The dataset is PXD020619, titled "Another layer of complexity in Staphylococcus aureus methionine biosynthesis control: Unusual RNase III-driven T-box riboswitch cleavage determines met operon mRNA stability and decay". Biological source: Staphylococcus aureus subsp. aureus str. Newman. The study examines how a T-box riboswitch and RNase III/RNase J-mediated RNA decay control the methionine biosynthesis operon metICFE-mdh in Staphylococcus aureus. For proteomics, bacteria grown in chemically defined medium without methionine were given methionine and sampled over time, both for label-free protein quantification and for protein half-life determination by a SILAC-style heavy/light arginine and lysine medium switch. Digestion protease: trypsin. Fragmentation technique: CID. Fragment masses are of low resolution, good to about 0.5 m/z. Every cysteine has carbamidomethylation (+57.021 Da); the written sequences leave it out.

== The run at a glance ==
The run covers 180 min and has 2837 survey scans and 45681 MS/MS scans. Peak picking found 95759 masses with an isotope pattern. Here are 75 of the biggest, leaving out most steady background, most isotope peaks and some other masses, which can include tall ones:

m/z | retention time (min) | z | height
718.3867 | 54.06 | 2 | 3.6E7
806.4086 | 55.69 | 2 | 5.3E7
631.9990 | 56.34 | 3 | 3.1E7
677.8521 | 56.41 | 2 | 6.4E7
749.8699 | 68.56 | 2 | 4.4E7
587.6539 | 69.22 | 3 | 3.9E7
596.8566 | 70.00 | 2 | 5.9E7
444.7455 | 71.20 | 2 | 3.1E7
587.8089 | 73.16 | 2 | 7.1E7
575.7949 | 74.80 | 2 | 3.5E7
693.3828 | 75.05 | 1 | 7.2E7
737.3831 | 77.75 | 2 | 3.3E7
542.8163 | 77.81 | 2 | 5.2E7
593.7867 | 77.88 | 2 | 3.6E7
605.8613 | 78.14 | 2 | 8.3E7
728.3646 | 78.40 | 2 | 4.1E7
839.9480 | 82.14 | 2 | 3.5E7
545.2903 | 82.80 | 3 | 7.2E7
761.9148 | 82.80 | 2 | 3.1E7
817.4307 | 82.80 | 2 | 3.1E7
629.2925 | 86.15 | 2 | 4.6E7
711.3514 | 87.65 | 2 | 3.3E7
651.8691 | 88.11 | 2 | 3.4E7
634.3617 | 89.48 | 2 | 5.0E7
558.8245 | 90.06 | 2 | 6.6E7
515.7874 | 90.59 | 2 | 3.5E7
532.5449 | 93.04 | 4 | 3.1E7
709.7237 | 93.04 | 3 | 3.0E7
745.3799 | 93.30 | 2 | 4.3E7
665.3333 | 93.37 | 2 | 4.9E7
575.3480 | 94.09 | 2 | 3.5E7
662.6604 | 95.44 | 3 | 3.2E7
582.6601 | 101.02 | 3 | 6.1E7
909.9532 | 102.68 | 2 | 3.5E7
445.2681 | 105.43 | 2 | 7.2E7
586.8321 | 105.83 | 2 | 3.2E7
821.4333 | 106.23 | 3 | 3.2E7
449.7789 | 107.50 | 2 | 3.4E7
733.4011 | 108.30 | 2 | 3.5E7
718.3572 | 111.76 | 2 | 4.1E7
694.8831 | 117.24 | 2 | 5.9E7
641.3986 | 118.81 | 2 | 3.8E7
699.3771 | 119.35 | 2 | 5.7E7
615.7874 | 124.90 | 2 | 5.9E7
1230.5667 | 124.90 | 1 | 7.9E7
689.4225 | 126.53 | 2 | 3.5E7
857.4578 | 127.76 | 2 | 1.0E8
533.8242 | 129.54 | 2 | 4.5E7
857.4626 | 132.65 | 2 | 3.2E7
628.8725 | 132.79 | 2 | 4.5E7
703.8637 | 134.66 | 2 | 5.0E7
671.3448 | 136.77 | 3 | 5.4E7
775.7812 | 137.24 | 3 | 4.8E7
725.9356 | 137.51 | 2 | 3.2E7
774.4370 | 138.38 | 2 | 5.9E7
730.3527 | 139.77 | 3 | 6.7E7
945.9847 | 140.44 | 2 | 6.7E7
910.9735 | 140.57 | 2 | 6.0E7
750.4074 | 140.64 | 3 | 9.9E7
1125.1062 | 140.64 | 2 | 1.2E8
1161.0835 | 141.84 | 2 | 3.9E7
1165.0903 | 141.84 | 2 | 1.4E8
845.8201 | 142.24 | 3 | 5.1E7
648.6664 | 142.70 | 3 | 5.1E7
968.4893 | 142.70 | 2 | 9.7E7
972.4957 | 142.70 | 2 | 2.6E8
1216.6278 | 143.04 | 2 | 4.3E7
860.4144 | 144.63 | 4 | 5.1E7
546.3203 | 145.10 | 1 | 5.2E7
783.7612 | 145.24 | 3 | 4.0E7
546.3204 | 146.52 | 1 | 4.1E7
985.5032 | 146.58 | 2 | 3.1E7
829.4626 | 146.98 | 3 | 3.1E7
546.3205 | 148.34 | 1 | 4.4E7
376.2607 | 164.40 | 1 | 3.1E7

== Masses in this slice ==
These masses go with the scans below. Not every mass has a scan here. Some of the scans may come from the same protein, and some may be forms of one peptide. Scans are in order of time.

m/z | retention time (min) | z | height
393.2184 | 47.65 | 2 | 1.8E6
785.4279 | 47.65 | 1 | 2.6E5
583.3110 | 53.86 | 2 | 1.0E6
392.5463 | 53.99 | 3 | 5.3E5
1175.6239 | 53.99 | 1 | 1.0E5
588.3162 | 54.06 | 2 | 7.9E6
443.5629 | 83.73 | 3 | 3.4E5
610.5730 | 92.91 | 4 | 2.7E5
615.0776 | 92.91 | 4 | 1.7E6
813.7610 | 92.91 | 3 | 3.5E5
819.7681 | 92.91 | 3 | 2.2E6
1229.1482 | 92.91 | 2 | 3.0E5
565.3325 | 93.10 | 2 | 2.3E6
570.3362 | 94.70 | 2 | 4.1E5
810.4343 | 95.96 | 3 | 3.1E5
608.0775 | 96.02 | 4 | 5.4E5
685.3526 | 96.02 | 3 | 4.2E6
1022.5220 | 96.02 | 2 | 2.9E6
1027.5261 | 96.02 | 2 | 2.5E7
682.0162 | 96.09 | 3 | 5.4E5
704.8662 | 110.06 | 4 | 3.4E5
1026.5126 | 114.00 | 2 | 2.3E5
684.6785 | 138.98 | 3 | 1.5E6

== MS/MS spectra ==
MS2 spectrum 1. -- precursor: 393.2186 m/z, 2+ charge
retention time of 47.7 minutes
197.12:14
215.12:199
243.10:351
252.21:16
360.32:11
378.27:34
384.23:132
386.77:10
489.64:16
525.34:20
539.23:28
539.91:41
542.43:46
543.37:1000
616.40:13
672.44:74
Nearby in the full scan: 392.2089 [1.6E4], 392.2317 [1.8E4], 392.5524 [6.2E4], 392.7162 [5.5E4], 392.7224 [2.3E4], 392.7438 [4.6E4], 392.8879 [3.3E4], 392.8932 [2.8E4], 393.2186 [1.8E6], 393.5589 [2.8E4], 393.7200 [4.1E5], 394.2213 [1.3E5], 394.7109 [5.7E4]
Assignments: 252.21 (y2+ +PK[+8.0142]), 543.37 (y5+ +FGS), 672.44 (y6+ +E), 243.10 (b2+ +LE), 378.27 (y4-H2O+), 215.12 (a2+), 384.23 (precursor-H2O++)
Suggested sequence: LEFGSPK[+8.0142]
Chance of being right: 98%

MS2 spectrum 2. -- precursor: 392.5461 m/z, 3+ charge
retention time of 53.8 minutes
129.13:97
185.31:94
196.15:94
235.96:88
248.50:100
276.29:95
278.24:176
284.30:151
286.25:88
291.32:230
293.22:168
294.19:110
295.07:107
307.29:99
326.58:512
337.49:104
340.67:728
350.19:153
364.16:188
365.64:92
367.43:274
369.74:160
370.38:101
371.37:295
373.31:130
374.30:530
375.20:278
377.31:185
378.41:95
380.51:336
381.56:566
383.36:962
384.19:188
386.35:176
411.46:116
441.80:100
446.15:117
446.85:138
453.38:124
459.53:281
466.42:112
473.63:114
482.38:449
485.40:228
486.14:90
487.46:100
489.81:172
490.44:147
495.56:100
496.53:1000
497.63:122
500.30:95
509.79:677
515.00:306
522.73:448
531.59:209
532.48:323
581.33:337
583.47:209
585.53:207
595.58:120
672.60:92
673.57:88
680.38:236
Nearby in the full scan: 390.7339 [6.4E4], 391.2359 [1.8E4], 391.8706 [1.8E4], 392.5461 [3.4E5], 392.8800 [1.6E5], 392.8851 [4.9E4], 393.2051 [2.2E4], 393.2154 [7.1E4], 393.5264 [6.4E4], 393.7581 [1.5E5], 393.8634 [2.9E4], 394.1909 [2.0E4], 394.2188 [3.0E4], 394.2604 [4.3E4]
Assignments: 185.31 (y1+ +R[+10.0083]), 284.30 (y2+ +V), 383.36 (y3+ +V), 595.58 (y5+ +VL), 466.42 (b4+), 581.33 (b5+ +D), 291.32 (b5++), 680.38 (b6+ +V), 340.67 (b6++), 446.85 (b8++ +LV), 278.24 (a3+), 496.53 (y4+ or b9++), 384.19 (y3+ M+1)
Suggested sequence: HAPCDVLVVR[+10.0083]
Chance of being right: 99%

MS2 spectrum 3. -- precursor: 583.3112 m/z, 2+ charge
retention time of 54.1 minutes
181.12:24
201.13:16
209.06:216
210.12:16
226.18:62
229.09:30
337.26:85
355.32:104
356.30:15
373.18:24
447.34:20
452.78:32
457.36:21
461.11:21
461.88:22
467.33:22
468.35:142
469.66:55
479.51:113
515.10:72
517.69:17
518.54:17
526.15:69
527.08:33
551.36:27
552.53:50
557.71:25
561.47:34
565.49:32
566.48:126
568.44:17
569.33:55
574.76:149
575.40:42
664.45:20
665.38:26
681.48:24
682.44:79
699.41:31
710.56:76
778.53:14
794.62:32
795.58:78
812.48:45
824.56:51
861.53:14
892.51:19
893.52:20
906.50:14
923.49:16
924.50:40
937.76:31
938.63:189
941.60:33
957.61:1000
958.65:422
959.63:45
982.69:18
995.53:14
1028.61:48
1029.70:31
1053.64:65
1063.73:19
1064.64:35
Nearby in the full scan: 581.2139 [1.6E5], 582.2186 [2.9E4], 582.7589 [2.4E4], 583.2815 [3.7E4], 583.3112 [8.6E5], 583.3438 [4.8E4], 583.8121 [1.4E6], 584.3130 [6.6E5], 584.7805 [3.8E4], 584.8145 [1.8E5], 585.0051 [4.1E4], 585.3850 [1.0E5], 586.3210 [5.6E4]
Assignments: 373.18 (y3+ +VVR), 957.61 (y8+), 479.51 (y8++), 1028.61 (y9+ +A), 209.06 (b2+ +HA), 892.51 (b8+), 355.32 (y3-H2O+), 468.35 (y4-H2O+), 682.44 (y6-H2O+), 181.12 (a2+), 958.65 (y8+ M+1), 1029.70 (y9+ M+1)
Suggested sequence: HAPCDVLVVR
Chance of being right: 85%

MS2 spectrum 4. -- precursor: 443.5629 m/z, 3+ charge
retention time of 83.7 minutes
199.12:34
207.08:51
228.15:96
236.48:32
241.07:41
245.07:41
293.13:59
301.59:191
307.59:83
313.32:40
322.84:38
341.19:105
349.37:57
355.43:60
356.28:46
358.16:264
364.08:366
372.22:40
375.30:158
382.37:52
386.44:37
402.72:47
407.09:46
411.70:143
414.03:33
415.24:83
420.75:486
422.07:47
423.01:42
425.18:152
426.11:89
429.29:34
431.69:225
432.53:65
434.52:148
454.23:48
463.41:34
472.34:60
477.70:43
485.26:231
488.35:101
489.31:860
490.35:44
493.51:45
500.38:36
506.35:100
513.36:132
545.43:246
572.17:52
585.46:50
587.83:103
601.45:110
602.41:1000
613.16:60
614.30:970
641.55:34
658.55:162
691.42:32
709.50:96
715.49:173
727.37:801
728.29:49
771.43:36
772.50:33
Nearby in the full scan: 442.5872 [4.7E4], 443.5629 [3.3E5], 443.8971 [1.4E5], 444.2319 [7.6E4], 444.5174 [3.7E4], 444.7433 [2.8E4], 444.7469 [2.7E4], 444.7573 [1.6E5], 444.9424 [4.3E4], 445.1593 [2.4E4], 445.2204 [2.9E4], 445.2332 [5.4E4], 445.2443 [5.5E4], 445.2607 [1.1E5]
Assignments: 375.30 (y3+ +GYK[+8.0142]), 489.31 (y4+ +N), 602.41 (y5+ +L), 301.59 (y5++), 715.49 (y6+ +L), 485.26 (b4+), 614.30 (b5+ +E), 307.59 (b5++), 727.37 (b6+ +L), 364.08 (b6++), 420.75 (b7++ +L), 506.35 (b9++ +NG), 358.16 (y6++ or y3-NH3+), 490.35 (y4+ M+1), 728.29 (b6+ M+1)
Suggested sequence: HFAEELLNGYK[+8.0142]
Chance of being right: 99%

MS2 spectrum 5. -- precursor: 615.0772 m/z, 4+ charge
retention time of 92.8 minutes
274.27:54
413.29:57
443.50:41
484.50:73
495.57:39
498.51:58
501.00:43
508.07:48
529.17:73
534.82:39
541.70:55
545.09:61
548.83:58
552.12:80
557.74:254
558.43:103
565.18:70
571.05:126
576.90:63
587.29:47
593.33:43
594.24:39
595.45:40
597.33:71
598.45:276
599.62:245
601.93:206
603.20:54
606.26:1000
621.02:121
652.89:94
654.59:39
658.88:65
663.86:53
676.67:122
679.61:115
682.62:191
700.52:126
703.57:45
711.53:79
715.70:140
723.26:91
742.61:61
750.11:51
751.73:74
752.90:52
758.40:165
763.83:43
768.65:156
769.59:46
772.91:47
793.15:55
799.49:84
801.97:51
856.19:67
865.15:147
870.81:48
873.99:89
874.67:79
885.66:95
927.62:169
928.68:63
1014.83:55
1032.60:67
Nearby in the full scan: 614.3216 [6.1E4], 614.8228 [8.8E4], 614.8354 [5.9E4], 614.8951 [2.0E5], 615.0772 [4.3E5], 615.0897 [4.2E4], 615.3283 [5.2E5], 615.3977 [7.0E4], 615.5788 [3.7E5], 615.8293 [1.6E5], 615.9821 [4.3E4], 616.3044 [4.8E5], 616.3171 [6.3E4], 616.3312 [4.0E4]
Assignments: 413.29 (y3+ +VER[+10.0083]), 484.50 (y4+ +A), 598.45 (y5+ +N), 711.53 (y6+ +L), 700.52 (b6+), 885.66 (b8+ +NA), 679.61 (b12++), 723.26 (b13++ +S), 873.99 (b17++), 621.02 (b18+++ +L), 715.70 (b21+++ +NAV), 865.15 (b17-H2O++), 682.62 (b20+++ or b6-H2O+)
Suggested sequence: K[+8.0142]LAHEINADLIMSGTSGLNAVER[+10.0083]
Chance of being right: 99%

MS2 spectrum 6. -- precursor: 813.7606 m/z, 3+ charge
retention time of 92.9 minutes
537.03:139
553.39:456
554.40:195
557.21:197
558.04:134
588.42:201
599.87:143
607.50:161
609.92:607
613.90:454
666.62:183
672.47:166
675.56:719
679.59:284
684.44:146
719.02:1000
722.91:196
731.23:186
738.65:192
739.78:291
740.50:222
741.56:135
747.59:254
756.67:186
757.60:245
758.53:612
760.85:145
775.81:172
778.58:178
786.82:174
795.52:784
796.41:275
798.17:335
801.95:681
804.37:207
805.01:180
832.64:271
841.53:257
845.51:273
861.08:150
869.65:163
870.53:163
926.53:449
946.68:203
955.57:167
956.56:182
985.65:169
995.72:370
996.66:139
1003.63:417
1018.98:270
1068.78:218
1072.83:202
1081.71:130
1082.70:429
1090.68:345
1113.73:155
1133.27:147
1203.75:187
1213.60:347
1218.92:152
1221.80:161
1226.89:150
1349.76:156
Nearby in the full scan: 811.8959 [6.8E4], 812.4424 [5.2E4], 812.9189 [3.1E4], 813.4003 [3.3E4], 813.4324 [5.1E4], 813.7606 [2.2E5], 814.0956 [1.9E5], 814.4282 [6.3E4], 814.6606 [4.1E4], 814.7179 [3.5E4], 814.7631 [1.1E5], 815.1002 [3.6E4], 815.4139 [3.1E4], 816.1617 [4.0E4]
Assignments: 588.42 (y5+), 758.53 (y7+ +GL), 845.51 (y8+ +S), 946.68 (y9+ +T), 1003.63 (y10+ +G), 1090.68 (y11+ +S), 1221.80 (y12+ +M), 995.72 (y19++), 553.39 (b10++), 1218.92 (b11+ +I), 609.92 (b11++), 1349.76 (b12+ +M), 675.56 (b12++), 719.02 (b13++ +S), 747.59 (b14++ +G), 798.17 (b15++ +T), 841.53 (b16++ +S), 926.53 (b18++ +GL), 1018.98 (b20++ +NA), 1068.78 (b21++ +V), 1133.27 (b22++ +E), 684.44 (y6-NH3+), 740.50 (y7-H2O+), 985.65 (y10-H2O+), 666.62 (b12-H2O++), 738.65 (b14-H2O++), 832.64 (b16-H2O++), 741.56 (y7-H2O+ M+1)
Suggested sequence: KLAHEINADLIMSGTSGLNAVER
Chance of being right: 99%

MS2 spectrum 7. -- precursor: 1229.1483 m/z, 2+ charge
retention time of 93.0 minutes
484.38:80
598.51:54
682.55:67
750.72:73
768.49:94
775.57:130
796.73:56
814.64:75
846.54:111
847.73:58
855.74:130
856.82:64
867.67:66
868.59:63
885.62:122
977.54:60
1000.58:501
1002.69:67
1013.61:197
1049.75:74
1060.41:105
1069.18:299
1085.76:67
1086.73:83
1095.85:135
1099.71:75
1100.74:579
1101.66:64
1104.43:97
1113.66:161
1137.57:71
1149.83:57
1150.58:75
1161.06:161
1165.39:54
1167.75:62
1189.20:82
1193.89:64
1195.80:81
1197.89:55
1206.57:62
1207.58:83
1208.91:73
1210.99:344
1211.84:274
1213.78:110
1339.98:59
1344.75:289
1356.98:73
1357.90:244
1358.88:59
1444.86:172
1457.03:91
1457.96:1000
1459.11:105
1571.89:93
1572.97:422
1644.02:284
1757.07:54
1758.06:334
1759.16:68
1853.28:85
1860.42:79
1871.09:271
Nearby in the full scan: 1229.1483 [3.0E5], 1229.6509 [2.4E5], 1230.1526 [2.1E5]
Same neutral mass as scan 5, in a different charge state and at about the same time. The peaks in common include that scan's b8+, y4+ and y5+.
Assignments: 484.38 (y4+), 598.51 (y5+ +N), 768.49 (y7+ +GL), 855.74 (y8+ +S), 1013.61 (y10+ +GT), 1100.74 (y11+ +S), 1344.75 (y13+ +IM), 1457.96 (y14+ +L), 1572.97 (y15+ +D), 1644.02 (y16+ +A), 1758.06 (y17+ +N), 1871.09 (y18+ +I), 1069.18 (y20++ +HE), 814.64 (b7+), 885.62 (b8+ +A), 1000.58 (b9+ +D), 1113.66 (b10+ +L), 1357.90 (b12+ +IM), 1444.86 (b13+ +S), 750.72 (y7-H2O+), 1213.78 (y12-H2O+), 1060.41 (y20-H2O++), 682.55 (b6-H2O+), 796.73 (b7-H2O+), 867.67 (b8-H2O+), 1208.91 (b11-H2O+), 1339.98 (b12-H2O+), 1085.76 (a10+), 1095.85 (b10-H2O+ or y21-H2O++), 856.82 (y8+ M+1), 1101.66 (y11+ M+1), 1358.88 (b12+ M+1), 1459.11 (y14+ M+1), 1759.16 (y17+ M+1)
Suggested sequence: K[+8.0142]LAHEINADLIMSGTSGLNAVER[+10.0083]
Chance of being right: 99%

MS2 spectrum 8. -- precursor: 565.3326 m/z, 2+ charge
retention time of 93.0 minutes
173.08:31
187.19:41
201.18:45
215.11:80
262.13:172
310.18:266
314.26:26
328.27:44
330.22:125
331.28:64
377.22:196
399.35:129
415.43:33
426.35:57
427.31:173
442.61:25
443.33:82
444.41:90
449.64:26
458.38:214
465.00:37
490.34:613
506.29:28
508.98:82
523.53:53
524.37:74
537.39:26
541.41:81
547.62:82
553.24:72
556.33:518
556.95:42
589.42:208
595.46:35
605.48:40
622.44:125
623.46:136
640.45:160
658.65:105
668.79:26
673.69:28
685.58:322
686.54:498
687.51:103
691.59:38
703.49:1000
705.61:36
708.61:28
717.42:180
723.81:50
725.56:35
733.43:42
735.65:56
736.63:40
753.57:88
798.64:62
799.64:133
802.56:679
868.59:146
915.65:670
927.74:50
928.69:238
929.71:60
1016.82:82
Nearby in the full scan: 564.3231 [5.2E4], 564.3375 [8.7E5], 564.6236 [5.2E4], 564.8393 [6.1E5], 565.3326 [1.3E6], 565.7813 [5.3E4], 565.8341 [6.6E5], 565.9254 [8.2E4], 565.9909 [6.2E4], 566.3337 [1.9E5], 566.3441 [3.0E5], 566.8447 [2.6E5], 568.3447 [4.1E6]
Assignments: 262.13 (y2+ +SR), 377.22 (y3+ +D), 490.34 (y4+ +I), 589.42 (y5+ +V), 703.49 (y6+ +N), 802.56 (y7+ +V), 915.65 (y8+ +I), 458.38 (y8++), 508.98 (y9++ +T), 215.11 (b2+ +LT), 328.27 (b3+ +I), 427.31 (b4+ +V), 541.41 (b5+ +N), 640.45 (b6+ +V), 753.57 (b7+ +I), 868.59 (b8+ +D), 310.18 (b3-H2O+), 523.53 (b5-H2O+), 524.37 (b5-NH3+), 622.44 (b6-H2O+), 623.46 (b6-NH3+), 735.65 (b7-H2O+), 187.19 (a2+), 399.35 (a4+), 725.56 (a7+), 556.33 (precursor-H2O++)
Suggested sequence: LTIVNVIDSR
Chance of being right: 99%

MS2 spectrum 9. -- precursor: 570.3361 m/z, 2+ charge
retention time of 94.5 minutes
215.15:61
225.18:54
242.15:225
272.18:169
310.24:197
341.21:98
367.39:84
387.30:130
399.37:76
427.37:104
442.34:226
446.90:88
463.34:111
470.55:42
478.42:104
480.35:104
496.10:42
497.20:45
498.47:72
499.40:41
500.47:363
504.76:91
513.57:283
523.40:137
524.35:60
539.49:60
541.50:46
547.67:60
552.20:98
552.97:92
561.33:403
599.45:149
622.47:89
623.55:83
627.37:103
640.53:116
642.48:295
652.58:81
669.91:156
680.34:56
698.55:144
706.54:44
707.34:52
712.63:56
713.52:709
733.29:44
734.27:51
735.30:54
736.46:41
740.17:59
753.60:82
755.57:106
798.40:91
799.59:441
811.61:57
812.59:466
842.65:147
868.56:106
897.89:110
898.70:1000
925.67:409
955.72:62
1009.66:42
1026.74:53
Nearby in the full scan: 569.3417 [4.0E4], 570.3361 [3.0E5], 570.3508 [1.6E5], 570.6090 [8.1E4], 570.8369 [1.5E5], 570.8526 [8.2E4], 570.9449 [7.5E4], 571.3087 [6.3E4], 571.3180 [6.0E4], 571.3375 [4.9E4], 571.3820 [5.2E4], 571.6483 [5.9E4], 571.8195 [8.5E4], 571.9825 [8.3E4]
Compared with scan 8, the neutral mass is about 10.01 Da heavier. Shared peaks include that scan's b2+, b4+, b5+, b6+, b7+ and b8+. Shifted by that mass: that scan's y2+ to 272.18, y3+ to 387.30, y4+ to 500.47, y5+ to 599.45, y6+ to 713.52.
Assignments: 272.18 (y2+ +SR[+10.0083]), 387.30 (y3+ +D), 500.47 (y4+ +I), 599.45 (y5+ +V), 713.52 (y6+ +N), 812.59 (y7+ +V), 925.67 (y8+ +I), 463.34 (y8++), 1026.74 (y9+ +T), 215.15 (b2+ +LT), 427.37 (b4+ +IV), 541.50 (b5+ +N), 640.53 (b6+ +V), 753.60 (b7+ +I), 868.56 (b8+ +D), 955.72 (b9+ +S), 1009.66 (y9-NH3+), 310.24 (b3-H2O+), 523.40 (b5-H2O+), 622.47 (b6-H2O+), 399.37 (a4+), 561.33 (precursor-H2O++)
Suggested sequence: LTIVNVIDSR[+10.0083]
Chance of being right: 99%

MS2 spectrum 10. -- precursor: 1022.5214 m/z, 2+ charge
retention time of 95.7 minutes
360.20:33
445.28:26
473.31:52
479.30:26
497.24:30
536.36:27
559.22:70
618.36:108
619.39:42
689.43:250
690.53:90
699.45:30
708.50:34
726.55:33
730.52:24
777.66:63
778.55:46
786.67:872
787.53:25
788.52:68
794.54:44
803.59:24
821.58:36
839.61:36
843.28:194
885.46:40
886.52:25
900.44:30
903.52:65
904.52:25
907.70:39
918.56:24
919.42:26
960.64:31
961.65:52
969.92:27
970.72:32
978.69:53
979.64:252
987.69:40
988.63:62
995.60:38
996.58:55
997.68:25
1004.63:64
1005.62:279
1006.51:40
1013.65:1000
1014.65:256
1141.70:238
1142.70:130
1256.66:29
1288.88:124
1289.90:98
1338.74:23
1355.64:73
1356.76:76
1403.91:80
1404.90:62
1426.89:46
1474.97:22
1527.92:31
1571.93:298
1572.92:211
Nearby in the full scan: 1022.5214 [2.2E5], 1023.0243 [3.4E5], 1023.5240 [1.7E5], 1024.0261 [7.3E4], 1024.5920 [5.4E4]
Assignments: 618.36 (y5+), 689.43 (y6+ +A), 788.52 (y7+ +V), 1141.70 (y10+ +QPQ), 1288.88 (y11+ +F), 1403.91 (y12+ +D), 1474.97 (y13+ +A), 1571.93 (y14+ +P), 786.67 (y14++), 843.28 (y15++ +L), 907.70 (y16++ +E), 360.20 (b3+ +TEE), 473.31 (b4+ +L), 903.52 (b8+), 1256.66 (b11+ +QPQ), 1355.64 (b12+ +V), 1426.89 (b13+ +A), 1527.92 (b14+ +T), 995.60 (y9-H2O+), 996.58 (y9-NH3+), 885.46 (b8-H2O+), 1338.74 (b12-NH3+), 445.28 (a4+), 619.39 (y5+ M+1), 690.53 (y6+ M+1), 886.52 (b8-H2O+ M+1), 904.52 (b8+ M+1), 997.68 (y9-NH3+ M+1), 1142.70 (y10+ M+1), 1289.90 (y11+ M+1), 1356.76 (b12+ M+1), 1404.90 (y12+ M+1), 1572.92 (y14+ M+1)
Suggested sequence: TEELPADFQPQVATTQLR
Chance of being right: 99%

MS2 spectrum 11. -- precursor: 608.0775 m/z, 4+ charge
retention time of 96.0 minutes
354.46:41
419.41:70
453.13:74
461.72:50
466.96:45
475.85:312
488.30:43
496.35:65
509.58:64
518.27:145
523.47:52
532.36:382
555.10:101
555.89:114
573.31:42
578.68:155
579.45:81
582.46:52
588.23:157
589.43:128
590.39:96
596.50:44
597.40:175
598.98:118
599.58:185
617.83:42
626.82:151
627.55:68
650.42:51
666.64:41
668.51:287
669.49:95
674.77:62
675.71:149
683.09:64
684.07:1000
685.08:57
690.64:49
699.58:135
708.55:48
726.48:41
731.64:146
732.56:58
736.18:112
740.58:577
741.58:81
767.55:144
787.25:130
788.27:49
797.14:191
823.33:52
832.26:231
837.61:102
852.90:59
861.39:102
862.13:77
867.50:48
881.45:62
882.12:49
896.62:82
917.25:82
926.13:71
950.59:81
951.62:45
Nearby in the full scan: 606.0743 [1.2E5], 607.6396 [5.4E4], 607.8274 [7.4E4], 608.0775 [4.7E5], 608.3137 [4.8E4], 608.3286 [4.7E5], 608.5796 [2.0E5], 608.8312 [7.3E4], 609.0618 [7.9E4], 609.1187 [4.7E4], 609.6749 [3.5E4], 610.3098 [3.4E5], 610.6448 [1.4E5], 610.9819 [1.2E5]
Assignments: 496.35 (y5+), 597.40 (y6+ +T), 668.51 (y7+ +A), 767.55 (y8+ +V), 896.62 (y9+ +E), 626.82 (y12++ +GYK[+8.0142]), 684.07 (y13++ +N), 740.58 (y14++ +L), 797.14 (y15++ +L), 926.13 (y17++ +EE), 708.55 (b6+), 837.61 (b7+ +E), 950.59 (b8+ +L), 475.85 (b8++), 532.36 (b9++ +L), 699.58 (b12++ +NGY), 832.26 (b14++ +K[+8.0142]E), 588.23 (b15+++ +V), 650.42 (y7-H2O+), 917.25 (b16++ or y17-H2O++), 669.49 (y7+ M+1), 951.62 (b8+ M+1)
Suggested sequence: SK[+8.0142]HFAEELLNGYK[+8.0142]EVATNAGVK[+8.0142]
Chance of being right: 99%

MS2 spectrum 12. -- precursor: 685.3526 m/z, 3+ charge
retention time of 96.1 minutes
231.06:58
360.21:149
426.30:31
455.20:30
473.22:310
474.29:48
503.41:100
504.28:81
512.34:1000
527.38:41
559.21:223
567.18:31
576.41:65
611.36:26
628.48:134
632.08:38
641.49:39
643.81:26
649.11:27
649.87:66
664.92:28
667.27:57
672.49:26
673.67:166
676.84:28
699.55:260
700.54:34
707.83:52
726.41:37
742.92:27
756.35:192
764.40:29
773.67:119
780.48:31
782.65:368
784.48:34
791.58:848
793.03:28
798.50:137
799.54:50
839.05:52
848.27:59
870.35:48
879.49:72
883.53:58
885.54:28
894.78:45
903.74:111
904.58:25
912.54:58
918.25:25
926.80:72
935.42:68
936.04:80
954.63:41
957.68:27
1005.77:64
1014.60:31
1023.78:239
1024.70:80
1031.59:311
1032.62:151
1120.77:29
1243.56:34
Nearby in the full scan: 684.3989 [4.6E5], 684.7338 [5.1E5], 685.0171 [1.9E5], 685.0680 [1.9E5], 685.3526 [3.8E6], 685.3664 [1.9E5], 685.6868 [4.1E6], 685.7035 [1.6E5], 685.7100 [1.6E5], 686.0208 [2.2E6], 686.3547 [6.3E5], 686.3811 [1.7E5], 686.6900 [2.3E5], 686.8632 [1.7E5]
Compared with scan 10, the neutral mass is about 10.01 Da heavier. Shared peaks include scan 10's b3+ and b4+. Moved by the same mass, divided by the ion's charge: that scan's y5+ to 628.48, y6+ to 699.55, y7+ to 798.50, y14++ to 791.58, y15++ to 848.27.
Assignments: 426.30 (y3+ +QLR[+10.0083]), 527.38 (y4+ +T), 628.48 (y5+ +T), 699.55 (y6+ +A), 798.50 (y7+ +V), 1023.78 (y9+ +PQ), 512.34 (y9++), 576.41 (y10++ +Q), 742.92 (y13++ +ADF), 791.58 (y14++ +P), 848.27 (y15++ +L), 912.54 (y16++ +E), 231.06 (b2+ +TE), 360.21 (b3+ +E), 473.22 (b4+ +L), 641.49 (b6+ +PA), 756.35 (b7+ +D), 1031.59 (b9+ +FQ), 780.48 (y7-H2O+), 503.41 (y9-H2O++), 782.65 (y14-H2O++), 885.54 (b8-H2O+), 903.74 (y16-H2O++ or b8+), 474.29 (b4+ M+1), 700.54 (y6+ M+1), 799.54 (y7+ M+1), 1024.70 (y9+ M+1), 1032.62 (b9+ M+1)
Suggested sequence: TEELPADFQPQVATTQLR[+10.0083]
Chance of being right: 99%

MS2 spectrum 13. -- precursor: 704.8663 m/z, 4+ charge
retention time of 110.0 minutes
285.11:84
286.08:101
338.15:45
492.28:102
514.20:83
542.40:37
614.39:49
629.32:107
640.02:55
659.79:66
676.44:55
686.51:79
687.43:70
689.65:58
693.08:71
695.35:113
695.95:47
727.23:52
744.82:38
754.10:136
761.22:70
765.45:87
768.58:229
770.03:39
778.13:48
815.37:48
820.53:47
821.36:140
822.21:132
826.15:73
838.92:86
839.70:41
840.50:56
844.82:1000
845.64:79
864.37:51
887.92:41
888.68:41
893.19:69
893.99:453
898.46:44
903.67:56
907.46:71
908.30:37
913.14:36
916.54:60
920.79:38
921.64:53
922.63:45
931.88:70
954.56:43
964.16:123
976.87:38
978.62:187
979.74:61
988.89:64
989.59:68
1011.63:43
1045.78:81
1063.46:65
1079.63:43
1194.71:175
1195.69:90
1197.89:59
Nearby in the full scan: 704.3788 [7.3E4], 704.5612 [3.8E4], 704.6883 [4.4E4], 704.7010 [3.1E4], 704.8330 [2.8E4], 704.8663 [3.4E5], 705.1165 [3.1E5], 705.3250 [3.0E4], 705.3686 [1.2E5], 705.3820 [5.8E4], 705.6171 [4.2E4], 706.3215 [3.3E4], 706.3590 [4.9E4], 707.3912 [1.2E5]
Against scan 4, this peptide measures about 1487.77 Da heavier. Shared peaks include that scan's b5+ and b6+. Moved by the same mass, divided by the ion's charge: that scan's y5++ to 1045.78 (y19++ here).
Assignments: 286.08 (y2+ +TR[+10.0083]), 514.20 (y4+ +VE), 629.32 (y5+ +D), 765.45 (y6+ +K[+8.0142]), 864.37 (y7+ +V), 921.64 (y8+ +G), 640.02 (y12++), 689.65 (y13++ +V), 754.10 (y14++ +E), 1045.78 (y19++), 821.36 (y22+++ +EEL), 893.99 (y24+++ +FA), 285.11 (b2+ +HF), 614.39 (b5+ +AEE), 727.23 (b6+ +L), 840.50 (b7+ +L), 954.56 (b8+ +N), 1011.63 (b9+ +G), 770.03 (b13++), 913.14 (b16++ +ATN), 768.58 (b21+++), 338.15 (b3-H2O+), 844.82 (y23+++ or b23+++)
Suggested sequence: HFAEELLNGYK[+8.0142]EVATNAGVK[+8.0142]DVETR[+10.0083]
Chance of being right: 99%

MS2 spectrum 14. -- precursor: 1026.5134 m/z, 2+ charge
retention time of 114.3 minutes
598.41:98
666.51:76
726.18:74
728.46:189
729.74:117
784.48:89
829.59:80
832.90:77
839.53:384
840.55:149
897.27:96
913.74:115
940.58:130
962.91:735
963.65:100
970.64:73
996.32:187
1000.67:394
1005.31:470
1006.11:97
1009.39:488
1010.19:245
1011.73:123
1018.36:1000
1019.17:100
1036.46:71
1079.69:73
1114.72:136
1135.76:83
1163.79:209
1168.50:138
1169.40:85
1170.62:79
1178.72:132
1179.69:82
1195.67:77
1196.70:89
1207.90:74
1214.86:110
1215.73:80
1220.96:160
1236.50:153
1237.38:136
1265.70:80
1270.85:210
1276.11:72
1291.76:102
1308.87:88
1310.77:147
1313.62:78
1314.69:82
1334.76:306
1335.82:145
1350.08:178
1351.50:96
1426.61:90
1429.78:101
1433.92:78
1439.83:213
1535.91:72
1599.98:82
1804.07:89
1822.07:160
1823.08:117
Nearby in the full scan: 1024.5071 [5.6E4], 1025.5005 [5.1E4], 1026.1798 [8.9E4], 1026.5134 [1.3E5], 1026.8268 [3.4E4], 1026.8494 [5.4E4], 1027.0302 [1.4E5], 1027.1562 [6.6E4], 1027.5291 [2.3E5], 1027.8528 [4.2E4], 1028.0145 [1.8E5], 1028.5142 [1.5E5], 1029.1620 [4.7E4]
Assignments: no assignments
Suggested sequence: unassigned

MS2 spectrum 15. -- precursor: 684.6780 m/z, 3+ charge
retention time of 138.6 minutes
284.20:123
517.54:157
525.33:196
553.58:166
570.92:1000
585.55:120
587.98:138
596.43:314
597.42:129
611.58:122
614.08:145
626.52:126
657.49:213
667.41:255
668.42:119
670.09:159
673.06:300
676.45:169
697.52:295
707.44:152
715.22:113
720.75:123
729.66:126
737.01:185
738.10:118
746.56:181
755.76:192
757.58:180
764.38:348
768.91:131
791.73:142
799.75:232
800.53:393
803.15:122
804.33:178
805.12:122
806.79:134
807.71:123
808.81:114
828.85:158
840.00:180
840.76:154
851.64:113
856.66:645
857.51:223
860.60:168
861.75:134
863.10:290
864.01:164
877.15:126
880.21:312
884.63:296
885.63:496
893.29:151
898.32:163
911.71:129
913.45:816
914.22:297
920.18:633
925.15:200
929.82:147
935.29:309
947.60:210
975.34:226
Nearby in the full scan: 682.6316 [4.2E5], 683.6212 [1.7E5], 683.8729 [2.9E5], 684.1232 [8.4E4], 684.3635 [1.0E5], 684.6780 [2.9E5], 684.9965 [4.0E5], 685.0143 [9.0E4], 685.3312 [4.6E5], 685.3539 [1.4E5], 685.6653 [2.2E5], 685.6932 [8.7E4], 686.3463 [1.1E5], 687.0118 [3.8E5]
Assignments: 585.55 (y9++), 657.49 (y11++ +GS), 764.38 (y13++ +VD), 856.66 (y15++ +IA), 913.45 (y16++ +L), 525.33 (b5+)
Suggested sequence: NILIAVDGSHEAEWAFNR[+10.0083]
Chance of being right: 99%

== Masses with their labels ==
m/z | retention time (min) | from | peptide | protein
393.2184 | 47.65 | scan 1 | LEFGSPK[+8.0142] | SAV1710
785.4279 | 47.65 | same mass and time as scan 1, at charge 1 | LEFGSPK[+8.0142] | SAV1710
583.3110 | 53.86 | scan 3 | HAPCDVLVVR | SAV1710
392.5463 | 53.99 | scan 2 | HAPCDVLVVR[+10.0083] | SAV1710
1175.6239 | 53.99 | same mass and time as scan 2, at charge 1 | HAPCDVLVVR[+10.0083] | SAV1710
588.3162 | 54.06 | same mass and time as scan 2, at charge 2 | HAPCDVLVVR[+10.0083] | SAV1710
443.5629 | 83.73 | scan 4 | HFAEELLNGYK[+8.0142] | SAV1710
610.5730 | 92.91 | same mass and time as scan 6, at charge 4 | KLAHEINADLIMSGTSGLNAVER | SAV1710
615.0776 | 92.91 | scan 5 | K[+8.0142]LAHEINADLIMSGTSGLNAVER[+10.0083] | SAV1710
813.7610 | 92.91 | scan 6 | KLAHEINADLIMSGTSGLNAVER | SAV1710
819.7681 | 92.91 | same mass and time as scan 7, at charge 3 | K[+8.0142]LAHEINADLIMSGTSGLNAVER[+10.0083] | SAV1710
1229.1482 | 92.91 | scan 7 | K[+8.0142]LAHEINADLIMSGTSGLNAVER[+10.0083] | SAV1710
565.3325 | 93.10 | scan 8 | LTIVNVIDSR | SAV1710
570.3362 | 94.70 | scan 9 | LTIVNVIDSR[+10.0083] | SAV1710
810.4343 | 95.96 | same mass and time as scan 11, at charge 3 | SK[+8.0142]HFAEELLNGYK[+8.0142]EVATNAGVK[+8.0142] | SAV1710
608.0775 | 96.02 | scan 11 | SK[+8.0142]HFAEELLNGYK[+8.0142]EVATNAGVK[+8.0142] | SAV1710
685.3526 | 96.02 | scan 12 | TEELPADFQPQVATTQLR[+10.0083] | SAV1710
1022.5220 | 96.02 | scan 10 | TEELPADFQPQVATTQLR | SAV1710
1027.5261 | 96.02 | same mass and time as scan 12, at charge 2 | TEELPADFQPQVATTQLR[+10.0083] | SAV1710
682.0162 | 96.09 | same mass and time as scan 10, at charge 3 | TEELPADFQPQVATTQLR | SAV1710
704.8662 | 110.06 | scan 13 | HFAEELLNGYK[+8.0142]EVATNAGVK[+8.0142]DVETR[+10.0083] | SAV1710
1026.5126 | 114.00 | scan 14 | unassigned | -
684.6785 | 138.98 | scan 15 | NILIAVDGSHEAEWAFNR[+10.0083] | SAV1710

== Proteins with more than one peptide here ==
- Scans 1, 2, 3, 4, 5, 6, 7, 8, 9, 10, 11, 12, 13 and 15: 9 peptides of Putative universal stress protein SAV1710 (SAV1710, Q99TF3). These scans cover residues 6-23, 35-44, 60-93, 99-121 and 134-161 of its 166 residues.